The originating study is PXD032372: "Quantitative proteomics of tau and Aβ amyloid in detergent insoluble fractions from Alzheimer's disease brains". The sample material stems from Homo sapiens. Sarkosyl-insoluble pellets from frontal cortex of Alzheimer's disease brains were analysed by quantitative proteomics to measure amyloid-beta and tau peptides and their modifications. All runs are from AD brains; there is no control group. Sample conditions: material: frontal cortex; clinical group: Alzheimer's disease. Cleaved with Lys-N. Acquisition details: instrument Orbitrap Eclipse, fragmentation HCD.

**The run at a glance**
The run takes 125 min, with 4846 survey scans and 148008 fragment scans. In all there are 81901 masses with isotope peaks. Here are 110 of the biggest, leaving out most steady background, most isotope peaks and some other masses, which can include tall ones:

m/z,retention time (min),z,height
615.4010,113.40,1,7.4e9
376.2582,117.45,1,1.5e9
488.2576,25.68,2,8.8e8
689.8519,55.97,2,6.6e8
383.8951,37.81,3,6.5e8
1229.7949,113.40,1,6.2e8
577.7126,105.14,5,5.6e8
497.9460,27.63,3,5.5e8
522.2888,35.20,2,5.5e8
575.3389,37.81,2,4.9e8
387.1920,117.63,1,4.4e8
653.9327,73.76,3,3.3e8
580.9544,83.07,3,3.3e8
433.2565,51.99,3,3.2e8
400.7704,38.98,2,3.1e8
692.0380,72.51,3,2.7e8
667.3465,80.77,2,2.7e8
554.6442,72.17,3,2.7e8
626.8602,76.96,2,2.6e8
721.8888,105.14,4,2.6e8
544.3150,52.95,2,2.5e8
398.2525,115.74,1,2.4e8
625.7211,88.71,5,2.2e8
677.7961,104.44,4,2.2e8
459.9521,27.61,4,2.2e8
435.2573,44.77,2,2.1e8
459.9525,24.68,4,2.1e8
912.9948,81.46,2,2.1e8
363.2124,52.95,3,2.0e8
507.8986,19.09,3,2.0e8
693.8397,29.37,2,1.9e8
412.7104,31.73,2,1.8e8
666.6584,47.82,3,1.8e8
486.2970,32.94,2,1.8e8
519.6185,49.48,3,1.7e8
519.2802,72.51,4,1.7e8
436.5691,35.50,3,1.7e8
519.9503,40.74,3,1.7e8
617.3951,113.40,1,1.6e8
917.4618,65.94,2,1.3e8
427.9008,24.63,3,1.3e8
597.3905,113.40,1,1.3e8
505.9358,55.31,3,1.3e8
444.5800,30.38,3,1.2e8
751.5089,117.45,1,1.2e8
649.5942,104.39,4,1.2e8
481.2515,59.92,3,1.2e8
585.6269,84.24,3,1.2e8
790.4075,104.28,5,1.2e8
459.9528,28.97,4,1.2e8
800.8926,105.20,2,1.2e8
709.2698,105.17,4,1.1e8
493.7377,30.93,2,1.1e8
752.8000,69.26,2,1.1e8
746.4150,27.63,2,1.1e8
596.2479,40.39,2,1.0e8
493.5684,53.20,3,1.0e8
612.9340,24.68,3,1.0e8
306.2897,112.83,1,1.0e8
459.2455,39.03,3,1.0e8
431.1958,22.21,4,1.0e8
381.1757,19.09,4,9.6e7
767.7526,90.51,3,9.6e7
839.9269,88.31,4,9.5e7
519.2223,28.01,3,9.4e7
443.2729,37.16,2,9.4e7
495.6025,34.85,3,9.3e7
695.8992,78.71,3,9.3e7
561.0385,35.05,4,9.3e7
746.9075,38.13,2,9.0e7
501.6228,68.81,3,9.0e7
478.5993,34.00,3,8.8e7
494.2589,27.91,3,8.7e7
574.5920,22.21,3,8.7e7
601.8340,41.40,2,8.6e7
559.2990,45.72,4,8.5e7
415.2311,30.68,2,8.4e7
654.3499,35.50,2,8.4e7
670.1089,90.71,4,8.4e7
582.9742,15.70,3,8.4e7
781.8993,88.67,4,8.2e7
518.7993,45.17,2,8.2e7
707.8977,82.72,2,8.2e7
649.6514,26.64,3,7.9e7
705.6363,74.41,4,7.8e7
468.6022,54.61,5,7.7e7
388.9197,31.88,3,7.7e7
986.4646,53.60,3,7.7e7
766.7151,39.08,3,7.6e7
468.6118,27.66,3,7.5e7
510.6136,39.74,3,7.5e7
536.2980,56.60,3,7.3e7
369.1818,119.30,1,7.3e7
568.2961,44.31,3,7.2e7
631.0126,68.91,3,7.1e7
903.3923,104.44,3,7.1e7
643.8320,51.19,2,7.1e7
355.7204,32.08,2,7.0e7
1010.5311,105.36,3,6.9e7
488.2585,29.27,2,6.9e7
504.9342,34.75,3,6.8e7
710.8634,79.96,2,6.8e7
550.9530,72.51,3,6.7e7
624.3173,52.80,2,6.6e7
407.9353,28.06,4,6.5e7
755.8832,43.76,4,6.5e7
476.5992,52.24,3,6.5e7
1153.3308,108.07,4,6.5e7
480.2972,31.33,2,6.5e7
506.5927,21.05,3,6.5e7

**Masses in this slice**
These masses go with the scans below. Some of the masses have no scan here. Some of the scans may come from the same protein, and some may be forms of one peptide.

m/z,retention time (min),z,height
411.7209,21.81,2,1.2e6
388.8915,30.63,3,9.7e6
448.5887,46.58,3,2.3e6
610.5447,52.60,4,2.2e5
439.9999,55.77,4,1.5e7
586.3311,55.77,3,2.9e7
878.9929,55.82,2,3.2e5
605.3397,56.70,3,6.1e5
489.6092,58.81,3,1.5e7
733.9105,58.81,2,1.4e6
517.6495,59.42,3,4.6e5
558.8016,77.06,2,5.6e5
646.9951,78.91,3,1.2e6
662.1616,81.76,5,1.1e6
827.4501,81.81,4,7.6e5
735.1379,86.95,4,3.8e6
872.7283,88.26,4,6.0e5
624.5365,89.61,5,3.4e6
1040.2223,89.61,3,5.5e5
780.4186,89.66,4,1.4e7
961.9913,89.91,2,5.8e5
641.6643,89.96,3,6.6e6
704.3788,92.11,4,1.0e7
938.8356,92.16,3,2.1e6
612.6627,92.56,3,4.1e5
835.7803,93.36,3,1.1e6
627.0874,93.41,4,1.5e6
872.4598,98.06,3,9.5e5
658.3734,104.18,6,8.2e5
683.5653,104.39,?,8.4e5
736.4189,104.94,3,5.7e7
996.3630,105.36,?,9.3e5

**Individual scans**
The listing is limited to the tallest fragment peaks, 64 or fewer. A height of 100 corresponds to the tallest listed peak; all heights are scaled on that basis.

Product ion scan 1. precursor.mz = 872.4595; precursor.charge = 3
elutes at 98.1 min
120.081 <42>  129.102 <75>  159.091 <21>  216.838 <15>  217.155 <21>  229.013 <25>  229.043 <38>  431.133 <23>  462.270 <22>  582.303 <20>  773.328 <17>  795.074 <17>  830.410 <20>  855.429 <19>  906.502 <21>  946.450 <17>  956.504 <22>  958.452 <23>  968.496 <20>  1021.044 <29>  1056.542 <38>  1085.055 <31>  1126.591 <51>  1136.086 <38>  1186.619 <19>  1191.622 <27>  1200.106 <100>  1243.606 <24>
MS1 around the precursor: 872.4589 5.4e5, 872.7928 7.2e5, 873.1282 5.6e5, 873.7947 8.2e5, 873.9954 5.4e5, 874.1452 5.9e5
Fragment annotation: [(120.081, "F immonium"), (217.155, "y2+"), (830.410, "b7+"), (956.504, "b17++"), (958.452, "b8+"), (1021.044, "b18++"), (1056.542, "b19++"), (1085.055, "b20++"), (1126.591, "b21-H2O++"), (1191.622, "b22-NH3++"), (1200.106, "b22++"), (1243.606, "b11+")]
Assignment: KVDFPQDQLTALTGRIQEAGTEVV
Conf.: 0.90
Protein: Malate dehydrogenase, mitochondrial (MDH2, P40926)

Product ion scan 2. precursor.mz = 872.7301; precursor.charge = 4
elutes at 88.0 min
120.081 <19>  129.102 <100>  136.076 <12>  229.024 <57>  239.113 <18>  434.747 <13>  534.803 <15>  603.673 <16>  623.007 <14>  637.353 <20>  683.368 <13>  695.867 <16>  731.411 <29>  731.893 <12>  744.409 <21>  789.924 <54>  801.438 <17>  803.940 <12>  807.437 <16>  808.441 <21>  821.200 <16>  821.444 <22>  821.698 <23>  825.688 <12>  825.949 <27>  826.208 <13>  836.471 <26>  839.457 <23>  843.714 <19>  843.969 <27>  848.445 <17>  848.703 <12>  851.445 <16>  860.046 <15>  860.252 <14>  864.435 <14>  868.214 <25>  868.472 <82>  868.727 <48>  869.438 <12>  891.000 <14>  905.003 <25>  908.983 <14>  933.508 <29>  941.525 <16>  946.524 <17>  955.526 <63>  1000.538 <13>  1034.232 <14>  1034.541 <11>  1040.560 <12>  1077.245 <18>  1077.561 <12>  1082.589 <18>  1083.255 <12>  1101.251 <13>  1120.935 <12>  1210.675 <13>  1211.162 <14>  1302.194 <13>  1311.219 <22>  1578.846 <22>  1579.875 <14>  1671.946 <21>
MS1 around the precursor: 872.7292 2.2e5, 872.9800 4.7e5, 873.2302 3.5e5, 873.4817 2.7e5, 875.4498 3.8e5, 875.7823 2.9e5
Fragment annotation: [(136.076, "Y immonium"), (434.747, "y8++"), (534.803, "y10++"), (603.673, "b16+++"), (637.353, "b17+++"), (744.409, "b13++"), (789.924, "y16++"), (807.437, "b23+++"), (836.471, "b15++"), (851.445, "y8-NH3+"), (868.214, "prec-H2O++++"), (868.472, "y8+"), (905.003, "b16++"), (908.983, "y18++"), (946.524, "b17-H2O++"), (955.526, "y9+"), (1000.538, "b28+++"), (1034.232, "b29+++"), (1082.589, "y31+++"), (1302.194, "b25-NH3++"), (1578.846, "y16+"), (1579.875, "y30++"), (1671.946, "b15+")]
Assignment: KNSPLVSRLTLYDIAHTPGVAADLSHIETKAAV
Conf.: 0.90
Protein: Malate dehydrogenase, mitochondrial (MDH2, P40926)

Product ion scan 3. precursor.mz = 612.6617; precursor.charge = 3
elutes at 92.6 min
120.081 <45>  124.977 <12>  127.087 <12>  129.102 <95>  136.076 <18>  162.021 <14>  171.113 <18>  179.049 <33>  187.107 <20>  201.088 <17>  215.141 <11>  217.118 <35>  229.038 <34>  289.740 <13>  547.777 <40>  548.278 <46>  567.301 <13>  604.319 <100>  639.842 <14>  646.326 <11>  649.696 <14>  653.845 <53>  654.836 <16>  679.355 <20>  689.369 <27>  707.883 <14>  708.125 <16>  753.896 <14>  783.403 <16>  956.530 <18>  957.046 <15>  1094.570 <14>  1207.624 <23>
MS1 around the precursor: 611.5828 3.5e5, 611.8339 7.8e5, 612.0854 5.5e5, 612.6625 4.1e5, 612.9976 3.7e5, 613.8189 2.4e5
Fragment annotation: [(217.118, "y2+"), (547.777, "b10++"), (548.278, "b5-NH3+"), (604.319, "b11++"), (653.845, "b12++"), (689.369, "b13++"), (753.896, "b14++"), (1207.624, "b11+")]
Assignment: KGLEHVTVDDLVAEITP
Conf.: 0.90
Protein: Transcription and mRNA export factor ENY2 (ENY2, Q9NPA8)

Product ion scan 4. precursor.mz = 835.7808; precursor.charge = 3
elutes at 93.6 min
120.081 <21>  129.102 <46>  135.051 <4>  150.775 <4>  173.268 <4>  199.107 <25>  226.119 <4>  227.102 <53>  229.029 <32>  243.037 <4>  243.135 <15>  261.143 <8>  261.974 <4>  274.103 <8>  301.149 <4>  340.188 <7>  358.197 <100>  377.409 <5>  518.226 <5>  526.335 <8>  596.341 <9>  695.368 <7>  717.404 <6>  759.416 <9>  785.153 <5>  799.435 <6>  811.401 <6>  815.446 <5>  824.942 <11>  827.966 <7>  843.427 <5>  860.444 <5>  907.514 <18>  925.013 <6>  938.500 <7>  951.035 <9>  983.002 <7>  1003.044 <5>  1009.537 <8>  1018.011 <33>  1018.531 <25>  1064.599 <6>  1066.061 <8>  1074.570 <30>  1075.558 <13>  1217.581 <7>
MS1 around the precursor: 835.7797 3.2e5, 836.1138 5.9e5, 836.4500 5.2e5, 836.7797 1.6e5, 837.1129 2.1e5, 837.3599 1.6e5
Fragment annotation: [(120.081, "F immonium"), (199.107, "internal PE-CO"), (226.119, "b2-NH3+"), (227.102, "internal PE"), (243.135, "y2-H2O+"), (261.143, "y2+"), (274.103, "internal SDA"), (340.188, "y3-H2O+"), (358.197, "y3+"), (518.226, "internal EEKM"), (526.335, "b5+"), (695.368, "b13++"), (759.416, "b14++"), (824.942, "b15++"), (925.013, "b17++"), (1018.011, "b19++"), (1066.061, "b20-NH3++"), (1074.570, "b20++"), (1075.558, "y20++")]
Assignment: KNLGIGKVSSFEEKMISDAIPEL
Conf.: 0.90
Protein: Malate dehydrogenase, mitochondrial (MDH2, P40926)

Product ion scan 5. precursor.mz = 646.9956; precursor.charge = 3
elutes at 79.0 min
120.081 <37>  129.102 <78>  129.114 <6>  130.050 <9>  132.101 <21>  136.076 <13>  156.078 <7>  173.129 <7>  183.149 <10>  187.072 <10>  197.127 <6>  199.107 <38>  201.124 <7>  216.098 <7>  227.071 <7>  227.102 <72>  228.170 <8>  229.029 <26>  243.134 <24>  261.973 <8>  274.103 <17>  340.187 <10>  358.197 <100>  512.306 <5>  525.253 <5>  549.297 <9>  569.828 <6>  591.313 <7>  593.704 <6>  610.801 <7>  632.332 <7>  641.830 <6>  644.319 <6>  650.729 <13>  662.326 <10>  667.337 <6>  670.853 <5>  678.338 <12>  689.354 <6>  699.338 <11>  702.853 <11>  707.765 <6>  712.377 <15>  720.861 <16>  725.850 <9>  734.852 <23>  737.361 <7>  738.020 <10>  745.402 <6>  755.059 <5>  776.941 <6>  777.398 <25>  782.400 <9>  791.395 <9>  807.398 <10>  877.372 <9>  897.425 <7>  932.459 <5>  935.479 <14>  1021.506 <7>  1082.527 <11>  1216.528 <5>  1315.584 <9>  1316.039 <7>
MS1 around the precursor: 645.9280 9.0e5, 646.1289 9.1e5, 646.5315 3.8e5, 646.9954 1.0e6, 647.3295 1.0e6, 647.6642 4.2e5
Compared with scan 4, the neutral mass is about 566.36 Da lighter. Shared peaks include scan 4's y3+. Moved by the same mass, divided by the ion's charge: scan 4's b17++ to 641.830 (b11++ here), b20++ to 791.395 (b14++ here).
Fragment annotation: [(120.081, "F immonium"), (132.101, "y1+"), (228.170, "b2+"), (243.134, "y2-H2O+"), (274.103, "internal SDA"), (340.187, "y3-H2O+"), (358.197, "y3+"), (549.297, "b5+"), (641.830, "b11++"), (678.338, "b6+"), (699.338, "b12++"), (725.850, "b13-H2O++"), (734.852, "b13++"), (782.400, "b14-H2O++"), (791.395, "b14++"), (807.398, "b7+"), (897.425, "y16-NH3++"), (935.479, "b8+"), (1082.527, "b9+")]
Assignment: KVSSFEEKM[+15.9949]ISDAIPEL
Conf.: 0.99
Protein: Malate dehydrogenase, mitochondrial (MDH2, P40926)

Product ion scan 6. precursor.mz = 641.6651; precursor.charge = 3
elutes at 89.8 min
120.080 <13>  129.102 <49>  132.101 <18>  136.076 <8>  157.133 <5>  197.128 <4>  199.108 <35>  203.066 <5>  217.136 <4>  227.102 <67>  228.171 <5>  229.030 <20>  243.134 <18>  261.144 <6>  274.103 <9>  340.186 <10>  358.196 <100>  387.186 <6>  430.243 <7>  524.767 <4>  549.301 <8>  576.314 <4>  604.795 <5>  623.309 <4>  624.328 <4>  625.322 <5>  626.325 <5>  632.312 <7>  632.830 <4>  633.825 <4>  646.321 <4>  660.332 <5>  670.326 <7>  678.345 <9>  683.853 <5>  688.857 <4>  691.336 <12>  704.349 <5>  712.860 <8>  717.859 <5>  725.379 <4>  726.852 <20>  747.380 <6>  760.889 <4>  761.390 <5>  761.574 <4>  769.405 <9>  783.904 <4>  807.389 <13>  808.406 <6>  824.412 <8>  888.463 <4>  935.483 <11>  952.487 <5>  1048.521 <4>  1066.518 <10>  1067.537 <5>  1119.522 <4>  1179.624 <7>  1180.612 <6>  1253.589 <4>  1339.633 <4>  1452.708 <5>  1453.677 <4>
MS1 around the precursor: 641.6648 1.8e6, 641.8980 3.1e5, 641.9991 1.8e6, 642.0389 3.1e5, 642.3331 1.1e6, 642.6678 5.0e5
Against scan 5, the neutral mass is about 15.99 Da lighter. Shared peaks include that scan's b2+, b5+, b6+, b7+, b8+, y1+ and y3+. Shifted by that mass, divided by the ion's charge: that scan's b9+ to 1066.518, b11++ to 633.825, b12++ to 691.336, b13++ to 726.852.
Fragment annotation: [(120.080, "F immonium"), (132.101, "y1+"), (199.108, "internal PE-CO"), (203.066, "internal SD"), (227.102, "internal PE"), (228.171, "b2+"), (243.134, "y2-H2O+"), (261.144, "y2+"), (274.103, "internal SDA"), (340.186, "y3-H2O+"), (358.196, "y3+"), (387.186, "internal EEK"), (524.767, "b9-H2O++"), (549.301, "b5+"), (633.825, "b11++"), (660.332, "b6-H2O+"), (678.345, "b6+"), (691.336, "b12++"), (717.859, "b13-H2O++"), (726.852, "b13++"), (761.390, "y13++"), (807.389, "b7+"), (935.483, "b8+"), (1048.521, "b9-H2O+"), (1066.518, "b9+"), (1179.624, "b10+"), (1452.708, "b13+")]
Assignment: KVSSFEEKMISDAIPEL
Conf.: 0.99
Protein: Malate dehydrogenase, mitochondrial (MDH2, P40926)

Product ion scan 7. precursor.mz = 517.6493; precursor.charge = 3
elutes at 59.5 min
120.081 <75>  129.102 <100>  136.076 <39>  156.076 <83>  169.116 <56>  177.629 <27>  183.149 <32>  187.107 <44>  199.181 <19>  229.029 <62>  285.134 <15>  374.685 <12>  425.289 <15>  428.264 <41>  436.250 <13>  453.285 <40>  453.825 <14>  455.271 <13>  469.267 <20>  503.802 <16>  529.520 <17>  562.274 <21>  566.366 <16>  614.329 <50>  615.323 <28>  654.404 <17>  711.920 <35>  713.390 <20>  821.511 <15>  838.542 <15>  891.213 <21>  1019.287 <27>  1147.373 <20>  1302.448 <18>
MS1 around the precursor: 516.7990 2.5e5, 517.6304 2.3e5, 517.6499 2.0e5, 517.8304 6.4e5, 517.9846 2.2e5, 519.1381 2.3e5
Fragment annotation: [(428.264, "y4+"), (614.329, "y6+"), (654.404, "y12++"), (711.920, "y13++"), (713.390, "y7+"), (821.511, "b7-NH3+"), (838.542, "b7+")]
Assignment: KDVRILLVGEPRVG
Conf.: 0.90
Protein: Mitochondrial Rho GTPase 1 (RHOT1, Q8IXI2)

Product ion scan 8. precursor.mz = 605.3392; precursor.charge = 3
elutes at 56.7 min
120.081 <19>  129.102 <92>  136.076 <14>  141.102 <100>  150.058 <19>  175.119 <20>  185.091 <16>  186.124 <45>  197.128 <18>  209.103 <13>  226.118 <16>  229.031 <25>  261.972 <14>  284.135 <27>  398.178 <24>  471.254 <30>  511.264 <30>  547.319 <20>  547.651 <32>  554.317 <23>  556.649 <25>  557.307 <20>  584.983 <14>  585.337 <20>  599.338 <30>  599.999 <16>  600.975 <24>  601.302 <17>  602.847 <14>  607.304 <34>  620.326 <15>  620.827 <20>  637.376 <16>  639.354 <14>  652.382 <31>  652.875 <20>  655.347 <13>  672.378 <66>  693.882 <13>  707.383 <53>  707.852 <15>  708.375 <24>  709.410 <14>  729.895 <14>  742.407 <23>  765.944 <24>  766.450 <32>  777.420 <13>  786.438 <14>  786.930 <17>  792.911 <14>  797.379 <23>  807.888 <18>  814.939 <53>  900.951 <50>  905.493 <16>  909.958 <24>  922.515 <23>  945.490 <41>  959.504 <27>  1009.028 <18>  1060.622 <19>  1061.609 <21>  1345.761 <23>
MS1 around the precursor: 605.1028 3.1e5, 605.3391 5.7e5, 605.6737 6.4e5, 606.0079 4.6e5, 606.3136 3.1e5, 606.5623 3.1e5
Fragment annotation: [(186.124, "b1+"), (226.118, "b2-NH3+"), (284.135, "y3+"), (398.178, "y5+"), (471.254, "b4+"), (511.264, "y6+"), (554.317, "b10++"), (599.338, "prec-H2O+++"), (602.847, "b11++"), (637.376, "internal PARVNV"), (639.354, "b6+"), (652.382, "b12++"), (672.378, "y14++"), (707.383, "y8+"), (729.895, "y15++"), (765.944, "b15++"), (766.450, "b15++ 13C"), (786.438, "y16++"), (814.939, "y17++")]
Assignment: [+57.0215]-KGLDPARVNVPVIGGHAG
Conf.: 0.45
Competing matches: K[+57.0215]GLDPARVNVPVIGGHAG (confidence 0.45)
Positional isomers that this scan does not fully resolve.
Protein: Malate dehydrogenase, mitochondrial (MDH2, P40926)

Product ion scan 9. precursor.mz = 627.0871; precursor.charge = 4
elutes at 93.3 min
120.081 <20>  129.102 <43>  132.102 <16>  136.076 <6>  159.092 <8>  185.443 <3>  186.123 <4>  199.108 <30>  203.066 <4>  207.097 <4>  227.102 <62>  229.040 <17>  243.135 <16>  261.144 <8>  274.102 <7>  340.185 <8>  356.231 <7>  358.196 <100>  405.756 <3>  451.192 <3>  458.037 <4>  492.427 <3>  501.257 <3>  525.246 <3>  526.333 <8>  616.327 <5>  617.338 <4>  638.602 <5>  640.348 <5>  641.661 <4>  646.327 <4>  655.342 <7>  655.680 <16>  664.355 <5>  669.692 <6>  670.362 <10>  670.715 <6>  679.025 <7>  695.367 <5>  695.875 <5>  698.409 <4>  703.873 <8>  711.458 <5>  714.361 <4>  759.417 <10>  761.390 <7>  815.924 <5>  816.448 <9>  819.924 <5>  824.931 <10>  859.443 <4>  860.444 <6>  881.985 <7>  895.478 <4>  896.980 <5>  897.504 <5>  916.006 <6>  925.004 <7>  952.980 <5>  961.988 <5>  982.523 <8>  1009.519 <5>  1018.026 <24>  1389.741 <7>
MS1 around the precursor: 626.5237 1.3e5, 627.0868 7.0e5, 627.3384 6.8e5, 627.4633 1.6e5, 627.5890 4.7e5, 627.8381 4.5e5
The same neutral mass as scan 4, in a different charge state and at about the same time. Shared peaks include that scan's b5+, b13++, b14++, b15++, b17++, b19++, y2+ and y3+.
Fragment annotation: [(120.081, "F immonium"), (132.102, "y1+"), (186.123, "internal GK"), (199.108, "internal PE-CO"), (203.066, "internal SD"), (227.102, "internal PE"), (243.135, "y2-H2O+"), (261.144, "y2+"), (274.102, "internal SDA"), (340.185, "y3-H2O+"), (356.231, "b3+"), (358.196, "y3+"), (405.756, "b8++"), (526.333, "b5+"), (641.661, "y17+++"), (655.342, "b18+++"), (679.025, "b19+++"), (695.367, "b13++"), (695.875, "b13++ 13C"), (711.458, "b7+"), (759.417, "b14++"), (761.390, "y13++"), (815.924, "b15-H2O++"), (824.931, "b15++"), (916.006, "b17-H2O++"), (925.004, "b17++"), (952.980, "y17-H2O++"), (961.988, "y17++"), (982.523, "b18++"), (1009.519, "b19-NH3++"), (1018.026, "b19++"), (1389.741, "b13+")]
Assignment: KNLGIGKVSSFEEKMISDAIPEL
Conf.: 0.99
Protein: Malate dehydrogenase, mitochondrial (MDH2, P40926)

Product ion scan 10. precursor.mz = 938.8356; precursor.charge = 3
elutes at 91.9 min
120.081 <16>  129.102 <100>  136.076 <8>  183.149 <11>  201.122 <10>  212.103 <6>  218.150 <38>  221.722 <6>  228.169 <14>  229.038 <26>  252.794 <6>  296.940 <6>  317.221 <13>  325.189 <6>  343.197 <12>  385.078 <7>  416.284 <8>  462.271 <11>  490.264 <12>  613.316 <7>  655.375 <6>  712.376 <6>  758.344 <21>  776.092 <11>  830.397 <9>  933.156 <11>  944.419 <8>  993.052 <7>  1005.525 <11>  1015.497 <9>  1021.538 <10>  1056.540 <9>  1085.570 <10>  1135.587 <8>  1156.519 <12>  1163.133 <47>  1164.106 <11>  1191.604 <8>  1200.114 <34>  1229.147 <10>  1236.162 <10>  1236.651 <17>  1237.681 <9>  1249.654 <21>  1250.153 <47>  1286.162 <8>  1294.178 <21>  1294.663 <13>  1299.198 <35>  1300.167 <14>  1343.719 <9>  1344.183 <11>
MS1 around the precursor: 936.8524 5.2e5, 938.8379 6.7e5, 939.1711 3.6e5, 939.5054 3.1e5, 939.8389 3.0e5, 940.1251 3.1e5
Compared with scan 1, this peptide measures about 199.13 Da heavier. Recurring here: that scan's b7+, b19++ and b22++. Shifted by that mass: scan 1's y2+ to 416.284 (y4+ here).
Fragment annotation: [(120.081, "F immonium"), (201.122, "y2-NH3+"), (218.150, "y2+"), (228.169, "b2+"), (317.221, "y3+"), (325.189, "b3-H2O+"), (343.197, "b3+"), (416.284, "y4+"), (462.271, "a4+"), (490.264, "b4+"), (613.316, "b11-H2O++"), (830.397, "b7+"), (933.156, "prec-NH3+++"), (993.052, "y19++"), (1056.540, "b19++"), (1135.587, "b21++"), (1163.133, "y22++"), (1191.604, "b22-NH3++"), (1200.114, "b22++"), (1236.651, "y23++"), (1249.654, "b23++"), (1250.153, "b23++ 13C"), (1294.178, "y24++"), (1299.198, "b24++"), (1343.719, "y25++")]
Assignment: KVDFPQDQLTALTGRIQEAGTEVVKA
Conf.: 0.90
Protein: Malate dehydrogenase, mitochondrial (MDH2, P40926)

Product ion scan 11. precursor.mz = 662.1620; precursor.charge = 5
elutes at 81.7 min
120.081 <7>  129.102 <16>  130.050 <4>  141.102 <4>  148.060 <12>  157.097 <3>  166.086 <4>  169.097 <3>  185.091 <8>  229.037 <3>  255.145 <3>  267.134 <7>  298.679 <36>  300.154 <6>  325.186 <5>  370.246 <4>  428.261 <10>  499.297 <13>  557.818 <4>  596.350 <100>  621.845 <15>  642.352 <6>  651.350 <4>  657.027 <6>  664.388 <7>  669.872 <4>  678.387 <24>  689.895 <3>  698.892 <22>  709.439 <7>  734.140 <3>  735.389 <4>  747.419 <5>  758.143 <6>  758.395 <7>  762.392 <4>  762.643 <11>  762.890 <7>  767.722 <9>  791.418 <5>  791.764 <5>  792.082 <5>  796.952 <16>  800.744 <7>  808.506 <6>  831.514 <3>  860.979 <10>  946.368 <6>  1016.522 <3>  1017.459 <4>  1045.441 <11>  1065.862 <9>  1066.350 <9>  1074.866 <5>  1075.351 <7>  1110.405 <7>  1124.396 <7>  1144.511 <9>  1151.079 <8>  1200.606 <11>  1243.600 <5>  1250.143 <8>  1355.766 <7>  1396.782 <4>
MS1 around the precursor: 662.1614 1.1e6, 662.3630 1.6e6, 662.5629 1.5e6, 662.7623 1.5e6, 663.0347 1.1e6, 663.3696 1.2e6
Fragment annotation: [(129.102, "internal GV-CO"), (141.102, "internal PA-CO"), (157.097, "internal GV"), (169.097, "internal PA"), (255.145, "y2-NH3+"), (298.679, "y6++"), (325.186, "internal PAGV"), (370.246, "b4+"), (428.261, "y4+"), (499.297, "y5+"), (557.818, "b11++"), (596.350, "y6+"), (621.845, "b12++"), (651.350, "y18+++"), (657.027, "b18+++"), (669.872, "y13++"), (678.387, "b13++"), (709.439, "y7+"), (767.722, "b21+++"), (800.744, "b22+++"), (808.506, "y8+"), (831.514, "b8+"), (1151.079, "b21++"), (1200.606, "b22++"), (1250.143, "b23++"), (1355.766, "b13+")]
Assignment: KAAVKGYLGPEQLPDC[+57.0215]LKGC[+57.0215]DVVVIPAGVPR
Conf.: 0.90
Protein: Malate dehydrogenase, mitochondrial (MDH2, P40926)

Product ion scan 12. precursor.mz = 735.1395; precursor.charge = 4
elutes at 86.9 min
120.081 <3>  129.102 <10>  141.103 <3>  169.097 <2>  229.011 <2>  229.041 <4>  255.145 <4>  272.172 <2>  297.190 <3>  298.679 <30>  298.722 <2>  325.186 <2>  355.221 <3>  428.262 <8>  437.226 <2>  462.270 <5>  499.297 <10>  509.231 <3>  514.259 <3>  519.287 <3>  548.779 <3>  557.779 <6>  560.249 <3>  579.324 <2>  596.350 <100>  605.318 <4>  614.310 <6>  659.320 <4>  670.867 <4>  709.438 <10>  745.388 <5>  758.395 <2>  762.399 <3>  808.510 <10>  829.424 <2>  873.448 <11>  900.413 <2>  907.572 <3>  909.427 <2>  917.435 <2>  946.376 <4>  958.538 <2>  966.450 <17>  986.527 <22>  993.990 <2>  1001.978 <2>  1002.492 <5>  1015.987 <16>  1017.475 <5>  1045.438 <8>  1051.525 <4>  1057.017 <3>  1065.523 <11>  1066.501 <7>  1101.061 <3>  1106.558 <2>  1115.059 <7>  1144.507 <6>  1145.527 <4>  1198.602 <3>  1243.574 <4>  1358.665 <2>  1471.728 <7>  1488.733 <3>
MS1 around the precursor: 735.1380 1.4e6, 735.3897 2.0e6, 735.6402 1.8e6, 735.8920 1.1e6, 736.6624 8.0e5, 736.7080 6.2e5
Relative to scan 11, the neutral mass is about 369.24 Da lighter. Shared peaks include that scan's y4+, y5+, y6+, y6++, y7+ and y8+. Moved by the same mass, divided by the ion's charge: that scan's b8+ to 462.270 (b4+ here), b12++ to 437.226 (b8++ here), b13+ to 986.527 (b9+ here), b21++ to 966.450 (b17++ here), b22++ to 1015.987 (b18++ here).
Fragment annotation: [(169.097, "b2-NH3+"), (255.145, "y2-NH3+"), (272.172, "y2+"), (298.679, "y6++"), (325.186, "internal PAGV"), (355.221, "y7++"), (428.262, "y4+"), (437.226, "b8++"), (462.270, "b4+"), (499.297, "y5+"), (519.287, "b5+"), (579.324, "y6-NH3+"), (596.350, "y6+"), (709.438, "y7+"), (745.388, "b7+"), (808.510, "y8+"), (873.448, "b8+"), (900.413, "b16-NH3++"), (907.572, "y9+"), (958.538, "a9+"), (966.450, "b17++"), (986.527, "b9+"), (1015.987, "b18++"), (1057.017, "b19-NH3++"), (1065.523, "b19++"), (1106.558, "b20-NH3++"), (1115.059, "b20++"), (1198.602, "b11+"), (1471.728, "b13+")]
Assignment: KGYLGPEQLPDC[+57.0215]LKGC[+57.0215]DVVVIPAGVPR
Conf.: 0.99
Protein: Malate dehydrogenase, mitochondrial (MDH2, P40926)

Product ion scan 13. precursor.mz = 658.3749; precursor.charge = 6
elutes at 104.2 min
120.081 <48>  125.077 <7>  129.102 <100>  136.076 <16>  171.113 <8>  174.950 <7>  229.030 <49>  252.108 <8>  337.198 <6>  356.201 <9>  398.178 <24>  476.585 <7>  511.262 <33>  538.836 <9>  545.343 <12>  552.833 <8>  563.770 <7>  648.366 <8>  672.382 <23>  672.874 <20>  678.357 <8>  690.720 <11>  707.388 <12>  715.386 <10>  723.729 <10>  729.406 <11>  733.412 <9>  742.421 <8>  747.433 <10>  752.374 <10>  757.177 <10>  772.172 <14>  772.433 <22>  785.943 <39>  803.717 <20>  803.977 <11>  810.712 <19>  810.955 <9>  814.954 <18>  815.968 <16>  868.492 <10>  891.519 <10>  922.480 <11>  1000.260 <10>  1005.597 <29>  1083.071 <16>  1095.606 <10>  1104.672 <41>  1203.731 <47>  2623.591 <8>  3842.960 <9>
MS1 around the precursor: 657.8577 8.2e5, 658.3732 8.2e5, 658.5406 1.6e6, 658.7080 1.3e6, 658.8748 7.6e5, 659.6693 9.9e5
Fragment annotation: [(120.081, "F immonium"), (252.108, "internal GGH"), (398.178, "y5+"), (511.262, "y6+"), (545.343, "b5+"), (672.382, "y14++"), (690.720, "y21+++"), (707.388, "y8+"), (747.433, "b7+"), (814.954, "y17++")]
Assignment: KIFGVTTLDIVRANTFVAELKGLDPARVNVPVIGGHAG
Conf.: 0.60
Protein: Malate dehydrogenase, mitochondrial (MDH2, P40926), if the peptide is right

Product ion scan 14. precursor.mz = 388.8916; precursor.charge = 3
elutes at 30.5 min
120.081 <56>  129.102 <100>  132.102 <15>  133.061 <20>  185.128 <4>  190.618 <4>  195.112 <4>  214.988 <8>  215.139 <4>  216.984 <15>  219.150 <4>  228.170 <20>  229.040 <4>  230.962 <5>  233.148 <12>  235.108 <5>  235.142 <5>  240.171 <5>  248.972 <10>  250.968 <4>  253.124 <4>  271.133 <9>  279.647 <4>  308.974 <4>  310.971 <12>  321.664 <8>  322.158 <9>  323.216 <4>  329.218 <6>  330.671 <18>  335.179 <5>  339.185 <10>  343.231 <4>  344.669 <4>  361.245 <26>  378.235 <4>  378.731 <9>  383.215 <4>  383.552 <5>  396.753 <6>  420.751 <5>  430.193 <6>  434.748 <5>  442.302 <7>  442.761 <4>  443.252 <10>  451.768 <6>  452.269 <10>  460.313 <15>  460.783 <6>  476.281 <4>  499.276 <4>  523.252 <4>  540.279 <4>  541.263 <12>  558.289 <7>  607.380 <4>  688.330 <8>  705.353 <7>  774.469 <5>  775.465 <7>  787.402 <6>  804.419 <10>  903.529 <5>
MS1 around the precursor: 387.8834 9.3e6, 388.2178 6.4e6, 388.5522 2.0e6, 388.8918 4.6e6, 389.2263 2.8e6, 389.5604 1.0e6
Fragment annotation: [(120.081, "F immonium"), (129.102, "b2++"), (132.102, "y1+"), (215.139, "y2-H2O+"), (228.170, "internal VK"), (233.148, "y2+"), (240.171, "b2-NH3+"), (271.133, "b5-NH3++"), (279.647, "b5++"), (329.218, "internal VKT"), (343.231, "y3-H2O+"), (344.669, "b6-NH3++"), (361.245, "y3+"), (383.215, "prec-NH3+++"), (383.552, "prec-NH3+++ 13C"), (430.193, "internal KGED"), (442.302, "y4-H2O+"), (460.313, "y4+"), (540.279, "b5-H2O+"), (541.263, "b5-NH3+"), (558.289, "b5+"), (607.380, "y5+"), (688.330, "b6-NH3+"), (705.353, "b6+"), (787.402, "b7-NH3+"), (804.419, "b7+")]
Assignment: KKGEDFVKTL
Conf.: 0.99
Protein: Malate dehydrogenase, mitochondrial (MDH2, P40926)

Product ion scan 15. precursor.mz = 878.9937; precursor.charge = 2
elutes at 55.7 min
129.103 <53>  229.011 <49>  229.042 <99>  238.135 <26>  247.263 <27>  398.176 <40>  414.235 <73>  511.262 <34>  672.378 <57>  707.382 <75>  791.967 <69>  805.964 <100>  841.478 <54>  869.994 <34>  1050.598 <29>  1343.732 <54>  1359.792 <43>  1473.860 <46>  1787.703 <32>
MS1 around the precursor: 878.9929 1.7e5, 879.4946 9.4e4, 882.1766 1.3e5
Fragment annotation: [(398.176, "y5+"), (414.235, "b4+"), (511.262, "y6+"), (672.378, "y14++"), (707.382, "y8+"), (805.964, "b16++"), (841.478, "b17++"), (869.994, "prec-H2O++"), (1050.598, "b10+"), (1343.732, "y14+"), (1359.792, "b13+"), (1473.860, "b15+")]
Assignment: KGLDPARVNVPVIGGHAG
Conf.: 0.90
Protein: Malate dehydrogenase, mitochondrial (MDH2, P40926)

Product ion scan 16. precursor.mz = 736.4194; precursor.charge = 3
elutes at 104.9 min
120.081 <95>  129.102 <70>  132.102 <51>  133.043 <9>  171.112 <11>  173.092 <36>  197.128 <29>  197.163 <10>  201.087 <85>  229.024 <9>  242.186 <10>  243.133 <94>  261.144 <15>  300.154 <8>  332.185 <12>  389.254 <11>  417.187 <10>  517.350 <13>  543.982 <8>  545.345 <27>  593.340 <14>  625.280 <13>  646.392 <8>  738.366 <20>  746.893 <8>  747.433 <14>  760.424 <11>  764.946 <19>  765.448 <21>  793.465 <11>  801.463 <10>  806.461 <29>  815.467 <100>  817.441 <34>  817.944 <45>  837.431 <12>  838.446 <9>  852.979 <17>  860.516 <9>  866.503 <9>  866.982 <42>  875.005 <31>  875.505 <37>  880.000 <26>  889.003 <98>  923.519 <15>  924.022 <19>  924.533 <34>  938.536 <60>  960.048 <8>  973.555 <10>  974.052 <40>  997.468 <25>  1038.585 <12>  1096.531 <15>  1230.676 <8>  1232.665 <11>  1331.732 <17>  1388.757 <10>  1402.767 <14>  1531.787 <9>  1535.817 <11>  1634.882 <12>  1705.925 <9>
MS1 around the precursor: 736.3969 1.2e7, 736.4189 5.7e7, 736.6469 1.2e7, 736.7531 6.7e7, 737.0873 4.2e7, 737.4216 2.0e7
Fragment annotation: [(120.081, "F immonium"), (132.102, "y1+"), (171.112, "internal VA"), (173.092, "internal AE-CO"), (201.087, "internal AE"), (242.186, "b2+"), (243.133, "y2-H2O+"), (261.144, "y2+"), (300.154, "internal VAE"), (332.185, "y3+"), (389.254, "b3+"), (517.350, "a5+"), (545.345, "b5+"), (646.392, "b6+"), (747.433, "b7+"), (764.946, "b14++"), (765.448, "b14++ 13C"), (806.461, "b15-H2O++"), (815.467, "b15++"), (860.516, "b8+"), (880.000, "b16-H2O++"), (889.003, "b16++"), (938.536, "b17++"), (974.052, "b18++"), (1038.585, "b19++")]
Assignment: KIFGVTTLDIVRANTFVAEL
Conf.: 0.99
Protein: Malate dehydrogenase, mitochondrial (MDH2, P40926)

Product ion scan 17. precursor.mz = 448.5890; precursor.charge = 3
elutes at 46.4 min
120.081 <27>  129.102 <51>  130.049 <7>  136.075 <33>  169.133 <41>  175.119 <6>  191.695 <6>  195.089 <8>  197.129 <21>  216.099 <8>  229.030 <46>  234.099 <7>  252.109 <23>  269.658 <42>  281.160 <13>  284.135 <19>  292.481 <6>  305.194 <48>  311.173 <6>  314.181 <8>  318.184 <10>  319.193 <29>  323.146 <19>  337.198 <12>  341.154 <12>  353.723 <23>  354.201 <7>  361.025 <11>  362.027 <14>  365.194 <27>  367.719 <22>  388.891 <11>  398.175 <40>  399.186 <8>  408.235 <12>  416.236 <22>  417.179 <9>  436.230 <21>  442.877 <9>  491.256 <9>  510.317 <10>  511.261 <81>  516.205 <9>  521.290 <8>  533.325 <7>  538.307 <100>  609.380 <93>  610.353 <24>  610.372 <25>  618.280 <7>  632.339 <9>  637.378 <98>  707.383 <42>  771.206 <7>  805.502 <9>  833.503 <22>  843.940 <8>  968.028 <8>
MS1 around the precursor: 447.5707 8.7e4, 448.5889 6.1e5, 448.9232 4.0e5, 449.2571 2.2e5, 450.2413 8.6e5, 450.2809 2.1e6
Against scan 15, this peptide measures about 413.23 Da lighter. Shared peaks include that scan's y5+, y6+ and y8+. Moved by the same mass: scan 15's b10+ to 637.378 (b6+ here).
Fragment annotation: [(252.109, "internal GGH"), (269.658, "b5++"), (284.135, "y3+"), (311.173, "internal NVP"), (319.193, "b6++"), (323.146, "y4-H2O+"), (341.154, "y4+"), (354.201, "y8++"), (365.194, "internal IGGH"), (367.719, "b7++"), (398.175, "y5+"), (416.236, "y13+++"), (510.317, "a5+"), (511.261, "y6+"), (521.290, "b5-NH3+"), (538.307, "b5+"), (609.380, "a6+"), (637.378, "b6+"), (707.383, "y8+"), (805.502, "a8+"), (833.503, "b8+")]
Assignment: PARVNVPVIGGHAG
Conf.: 0.99
Protein: Malate dehydrogenase, mitochondrial (MDH2, P40926)

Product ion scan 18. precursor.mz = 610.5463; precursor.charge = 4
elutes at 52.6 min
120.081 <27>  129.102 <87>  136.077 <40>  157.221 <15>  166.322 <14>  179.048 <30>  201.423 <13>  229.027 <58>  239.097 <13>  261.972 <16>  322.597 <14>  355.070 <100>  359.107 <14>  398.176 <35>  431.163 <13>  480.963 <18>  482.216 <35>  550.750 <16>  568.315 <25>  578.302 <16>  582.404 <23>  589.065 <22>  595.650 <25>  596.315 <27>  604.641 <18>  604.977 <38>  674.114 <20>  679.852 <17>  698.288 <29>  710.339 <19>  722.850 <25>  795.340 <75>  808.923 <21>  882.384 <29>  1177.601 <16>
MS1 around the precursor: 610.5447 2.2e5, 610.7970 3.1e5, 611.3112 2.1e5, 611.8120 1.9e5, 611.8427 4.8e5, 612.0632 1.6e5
Fragment annotation: [(120.081, "F immonium"), (136.077, "Y immonium"), (398.176, "y6++"), (482.216, "y3+"), (698.288, "y5+"), (710.339, "b6+"), (722.850, "b12++"), (795.340, "y6+"), (882.384, "y7+")]
Assignment: KSDLHEVKQEYSISPTDFC[+57.0215]R
Conf.: 0.90
Protein: Mitochondrial Rho GTPase 1 (RHOT1, Q8IXI2)

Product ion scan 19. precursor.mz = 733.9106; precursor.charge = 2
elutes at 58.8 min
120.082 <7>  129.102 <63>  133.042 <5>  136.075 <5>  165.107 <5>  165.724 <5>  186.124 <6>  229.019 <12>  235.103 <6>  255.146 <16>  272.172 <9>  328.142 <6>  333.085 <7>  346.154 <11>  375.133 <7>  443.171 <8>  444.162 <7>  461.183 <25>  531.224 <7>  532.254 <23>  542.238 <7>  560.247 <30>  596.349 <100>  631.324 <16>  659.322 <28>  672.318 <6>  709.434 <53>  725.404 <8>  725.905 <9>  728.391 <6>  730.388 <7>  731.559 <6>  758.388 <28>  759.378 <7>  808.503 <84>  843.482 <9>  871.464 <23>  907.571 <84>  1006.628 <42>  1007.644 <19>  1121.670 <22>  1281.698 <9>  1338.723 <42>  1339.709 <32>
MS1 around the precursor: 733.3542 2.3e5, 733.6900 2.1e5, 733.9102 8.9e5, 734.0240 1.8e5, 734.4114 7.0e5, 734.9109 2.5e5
Relative to scan 12, this peptide measures about 1470.72 Da lighter. Shared peaks include scan 12's y2+, y6+, y7+, y8+ and y9+.
Fragment annotation: [(133.042, "C(cam) immonium"), (186.124, "b2+"), (255.146, "y2-NH3+"), (272.172, "y2+"), (328.142, "b3-H2O+"), (333.085, "internal GC[+57.0215]D"), (346.154, "b3+"), (375.133, "internal C[+57.0215]DV"), (443.171, "b4-H2O+"), (444.162, "b4-NH3+"), (461.183, "b4+"), (532.254, "a5+"), (542.238, "b5-H2O+"), (560.247, "b5+"), (596.349, "y6+"), (631.324, "a6+"), (659.322, "b6+"), (709.434, "y7+"), (725.404, "prec-NH3++"), (725.905, "prec-NH3++ 13C"), (730.388, "a7+"), (758.388, "b7+"), (808.503, "y8+"), (871.464, "b8+"), (907.571, "y9+"), (1006.628, "y10+"), (1121.670, "y11+"), (1281.698, "y12+"), (1338.723, "y13+")]
Assignment: KGC[+57.0215]DVVVIPAGVPR
Conf.: 0.99
Protein: Malate dehydrogenase, mitochondrial (MDH2, P40926)

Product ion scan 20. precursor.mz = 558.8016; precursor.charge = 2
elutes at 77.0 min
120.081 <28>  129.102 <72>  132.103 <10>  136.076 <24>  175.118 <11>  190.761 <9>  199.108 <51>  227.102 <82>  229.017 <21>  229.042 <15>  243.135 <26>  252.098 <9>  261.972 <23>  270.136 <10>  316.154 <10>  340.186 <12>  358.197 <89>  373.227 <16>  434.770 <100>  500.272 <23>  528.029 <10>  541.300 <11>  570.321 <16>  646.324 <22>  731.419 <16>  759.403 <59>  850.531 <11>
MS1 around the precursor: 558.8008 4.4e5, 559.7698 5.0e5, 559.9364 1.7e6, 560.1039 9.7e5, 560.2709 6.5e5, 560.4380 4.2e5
Compared with scan 6, this peptide measures about 806.38 Da lighter. Shared peaks include scan 6's y1+ and y3+. Moved by the same mass: scan 6's b13+ to 646.324 (b6+ here).
Fragment annotation: [(132.103, "y1+"), (243.135, "y2-H2O+"), (340.186, "y3-H2O+"), (358.197, "y3+"), (373.227, "b3+"), (646.324, "b6+"), (759.403, "b7+")]
Assignment: KMISDAIPEL
Conf.: 0.90
Protein: Malate dehydrogenase, mitochondrial (MDH2, P40926)

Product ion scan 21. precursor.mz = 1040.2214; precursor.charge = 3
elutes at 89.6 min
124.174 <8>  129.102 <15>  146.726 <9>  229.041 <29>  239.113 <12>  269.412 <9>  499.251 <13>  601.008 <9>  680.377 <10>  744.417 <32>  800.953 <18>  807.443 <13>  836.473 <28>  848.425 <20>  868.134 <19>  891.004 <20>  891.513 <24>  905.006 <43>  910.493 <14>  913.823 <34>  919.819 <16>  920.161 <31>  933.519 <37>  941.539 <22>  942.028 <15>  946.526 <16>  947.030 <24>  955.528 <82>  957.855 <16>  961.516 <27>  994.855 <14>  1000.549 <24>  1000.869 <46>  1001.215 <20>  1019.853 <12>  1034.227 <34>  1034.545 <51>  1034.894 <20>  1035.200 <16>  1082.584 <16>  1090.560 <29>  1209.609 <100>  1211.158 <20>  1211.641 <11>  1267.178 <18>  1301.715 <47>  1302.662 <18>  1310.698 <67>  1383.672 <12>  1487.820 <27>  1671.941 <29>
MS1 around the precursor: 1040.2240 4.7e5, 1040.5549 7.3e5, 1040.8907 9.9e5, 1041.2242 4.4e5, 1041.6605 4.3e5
Relative to scan 2, the neutral mass is about 369.25 Da lighter. Recurring here: that scan's b13++, b15+, b15++ and b16++. Shifted by that mass: scan 2's y16+ to 1209.609 (y12+ here).
Fragment annotation: [(239.113, "internal HT"), (499.251, "y4+"), (744.417, "b13++"), (800.953, "b14++"), (836.473, "b15++"), (905.006, "b16++"), (946.526, "b17-H2O++"), (947.030, "b17-H2O++ 13C"), (955.528, "b17++"), (1034.227, "prec-H2O+++"), (1034.545, "prec-NH3+++"), (1209.609, "y12+"), (1310.698, "b25++"), (1487.820, "b13+"), (1671.941, "b15+")]
Assignment: KNSPLVSRLTLYDIAHTPGVAADLSHIET
Conf.: 0.90
Protein: Malate dehydrogenase, mitochondrial (MDH2, P40926)

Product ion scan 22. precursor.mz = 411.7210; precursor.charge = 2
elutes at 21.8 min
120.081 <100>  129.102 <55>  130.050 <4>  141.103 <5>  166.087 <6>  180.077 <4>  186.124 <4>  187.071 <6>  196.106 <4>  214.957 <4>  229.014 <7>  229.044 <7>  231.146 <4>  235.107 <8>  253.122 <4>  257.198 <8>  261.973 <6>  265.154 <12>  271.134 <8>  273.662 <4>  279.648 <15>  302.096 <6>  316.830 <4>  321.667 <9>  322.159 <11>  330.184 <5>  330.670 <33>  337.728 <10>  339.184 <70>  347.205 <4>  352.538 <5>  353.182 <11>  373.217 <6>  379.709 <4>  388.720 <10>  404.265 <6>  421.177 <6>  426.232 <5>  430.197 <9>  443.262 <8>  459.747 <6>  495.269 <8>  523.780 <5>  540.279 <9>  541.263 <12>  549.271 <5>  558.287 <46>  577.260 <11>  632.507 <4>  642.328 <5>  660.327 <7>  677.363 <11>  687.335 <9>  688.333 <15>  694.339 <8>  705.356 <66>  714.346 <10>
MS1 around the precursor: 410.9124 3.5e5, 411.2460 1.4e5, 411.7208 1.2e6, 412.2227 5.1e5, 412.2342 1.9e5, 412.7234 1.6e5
Against scan 14, the neutral mass is about 342.23 Da lighter. The peaks in common include scan 14's b5+, b5++ and b6+. Moved by the same mass: scan 14's y5+ to 265.154 (y2+ here).
Fragment annotation: [(120.081, "F immonium"), (186.124, "internal KG"), (187.071, "internal GE"), (257.198, "b2+"), (265.154, "y2+"), (271.134, "b5-NH3++"), (279.648, "b5++"), (302.096, "internal GED"), (353.182, "b6++"), (426.232, "b4-NH3+"), (443.262, "b4+"), (540.279, "b5-H2O+"), (541.263, "b5-NH3+"), (558.287, "b5+"), (677.363, "a6+"), (688.333, "b6-NH3+"), (694.339, "y6+"), (705.356, "b6+")]
Assignment: KKGEDFV
Conf.: 0.98
Protein: Malate dehydrogenase, mitochondrial (MDH2, P40926)

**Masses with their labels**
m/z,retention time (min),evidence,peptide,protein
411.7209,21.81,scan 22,KKGEDFV,MDH2
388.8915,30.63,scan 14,KKGEDFVKTL,MDH2
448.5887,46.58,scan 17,PARVNVPVIGGHAG,MDH2
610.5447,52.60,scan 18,KSDLHEVKQEYSISPTDFC[+57.0215]R,RHOT1
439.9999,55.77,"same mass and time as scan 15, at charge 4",KGLDPARVNVPVIGGHAG,MDH2
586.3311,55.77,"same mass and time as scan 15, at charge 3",KGLDPARVNVPVIGGHAG,MDH2
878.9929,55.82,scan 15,KGLDPARVNVPVIGGHAG,MDH2
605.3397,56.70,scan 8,[+57.0215]-KGLDPARVNVPVIGGHAG (site uncertain),MDH2
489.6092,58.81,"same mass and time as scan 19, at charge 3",KGC[+57.0215]DVVVIPAGVPR,MDH2
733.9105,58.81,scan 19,KGC[+57.0215]DVVVIPAGVPR,MDH2
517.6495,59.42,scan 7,KDVRILLVGEPRVG,RHOT1
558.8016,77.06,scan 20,KMISDAIPEL,MDH2
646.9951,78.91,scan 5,KVSSFEEKM[+15.9949]ISDAIPEL,MDH2
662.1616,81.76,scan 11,KAAVKGYLGPEQLPDC[+57.0215]LKGC[+57.0215]DVVVIPAGVPR,MDH2
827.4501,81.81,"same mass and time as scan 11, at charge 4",KAAVKGYLGPEQLPDC[+57.0215]LKGC[+57.0215]DVVVIPAGVPR,MDH2
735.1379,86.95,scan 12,KGYLGPEQLPDC[+57.0215]LKGC[+57.0215]DVVVIPAGVPR,MDH2
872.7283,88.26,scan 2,KNSPLVSRLTLYDIAHTPGVAADLSHIETKAAV,MDH2
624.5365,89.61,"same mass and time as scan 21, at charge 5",KNSPLVSRLTLYDIAHTPGVAADLSHIET,MDH2
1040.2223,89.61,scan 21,KNSPLVSRLTLYDIAHTPGVAADLSHIET,MDH2
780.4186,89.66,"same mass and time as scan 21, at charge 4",KNSPLVSRLTLYDIAHTPGVAADLSHIET,MDH2
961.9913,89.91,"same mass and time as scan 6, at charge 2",KVSSFEEKMISDAIPEL,MDH2
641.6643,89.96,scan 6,KVSSFEEKMISDAIPEL,MDH2
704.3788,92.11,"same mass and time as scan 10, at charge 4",KVDFPQDQLTALTGRIQEAGTEVVKA,MDH2
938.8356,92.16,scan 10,KVDFPQDQLTALTGRIQEAGTEVVKA,MDH2
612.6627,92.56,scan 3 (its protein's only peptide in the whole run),KGLEHVTVDDLVAEITP,ENY2 (rests on one peptide)
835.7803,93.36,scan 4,KNLGIGKVSSFEEKMISDAIPEL,MDH2
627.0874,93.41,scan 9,KNLGIGKVSSFEEKMISDAIPEL,MDH2
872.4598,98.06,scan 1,KVDFPQDQLTALTGRIQEAGTEVV,MDH2
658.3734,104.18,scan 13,KIFGVTTLDIVRANTFVAELKGLDPARVNVPVIGGHAG (uncertain),"MDH2, if the peptide is right"
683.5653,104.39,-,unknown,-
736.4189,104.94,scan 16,KIFGVTTLDIVRANTFVAEL,MDH2
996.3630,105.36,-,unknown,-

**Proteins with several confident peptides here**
- Scans 1, 2, 4, 5, 6, 8, 9, 10, 11, 12, 14, 15, 16, 17, 19, 20, 21 and 22: 15 peptides of Malate dehydrogenase, mitochondrial (MDH2, P40926). These scans cover residues 45-104, 165-202, 215-240, 301-323 and 328-337 of its 338 residues. Scan 13 may belong here too.
- Scans 7 and 18: 2 peptides of Mitochondrial Rho GTPase 1 (RHOT1, Q8IXI2). These scans cover residues 3-16 and 528-547 of its 618 residues.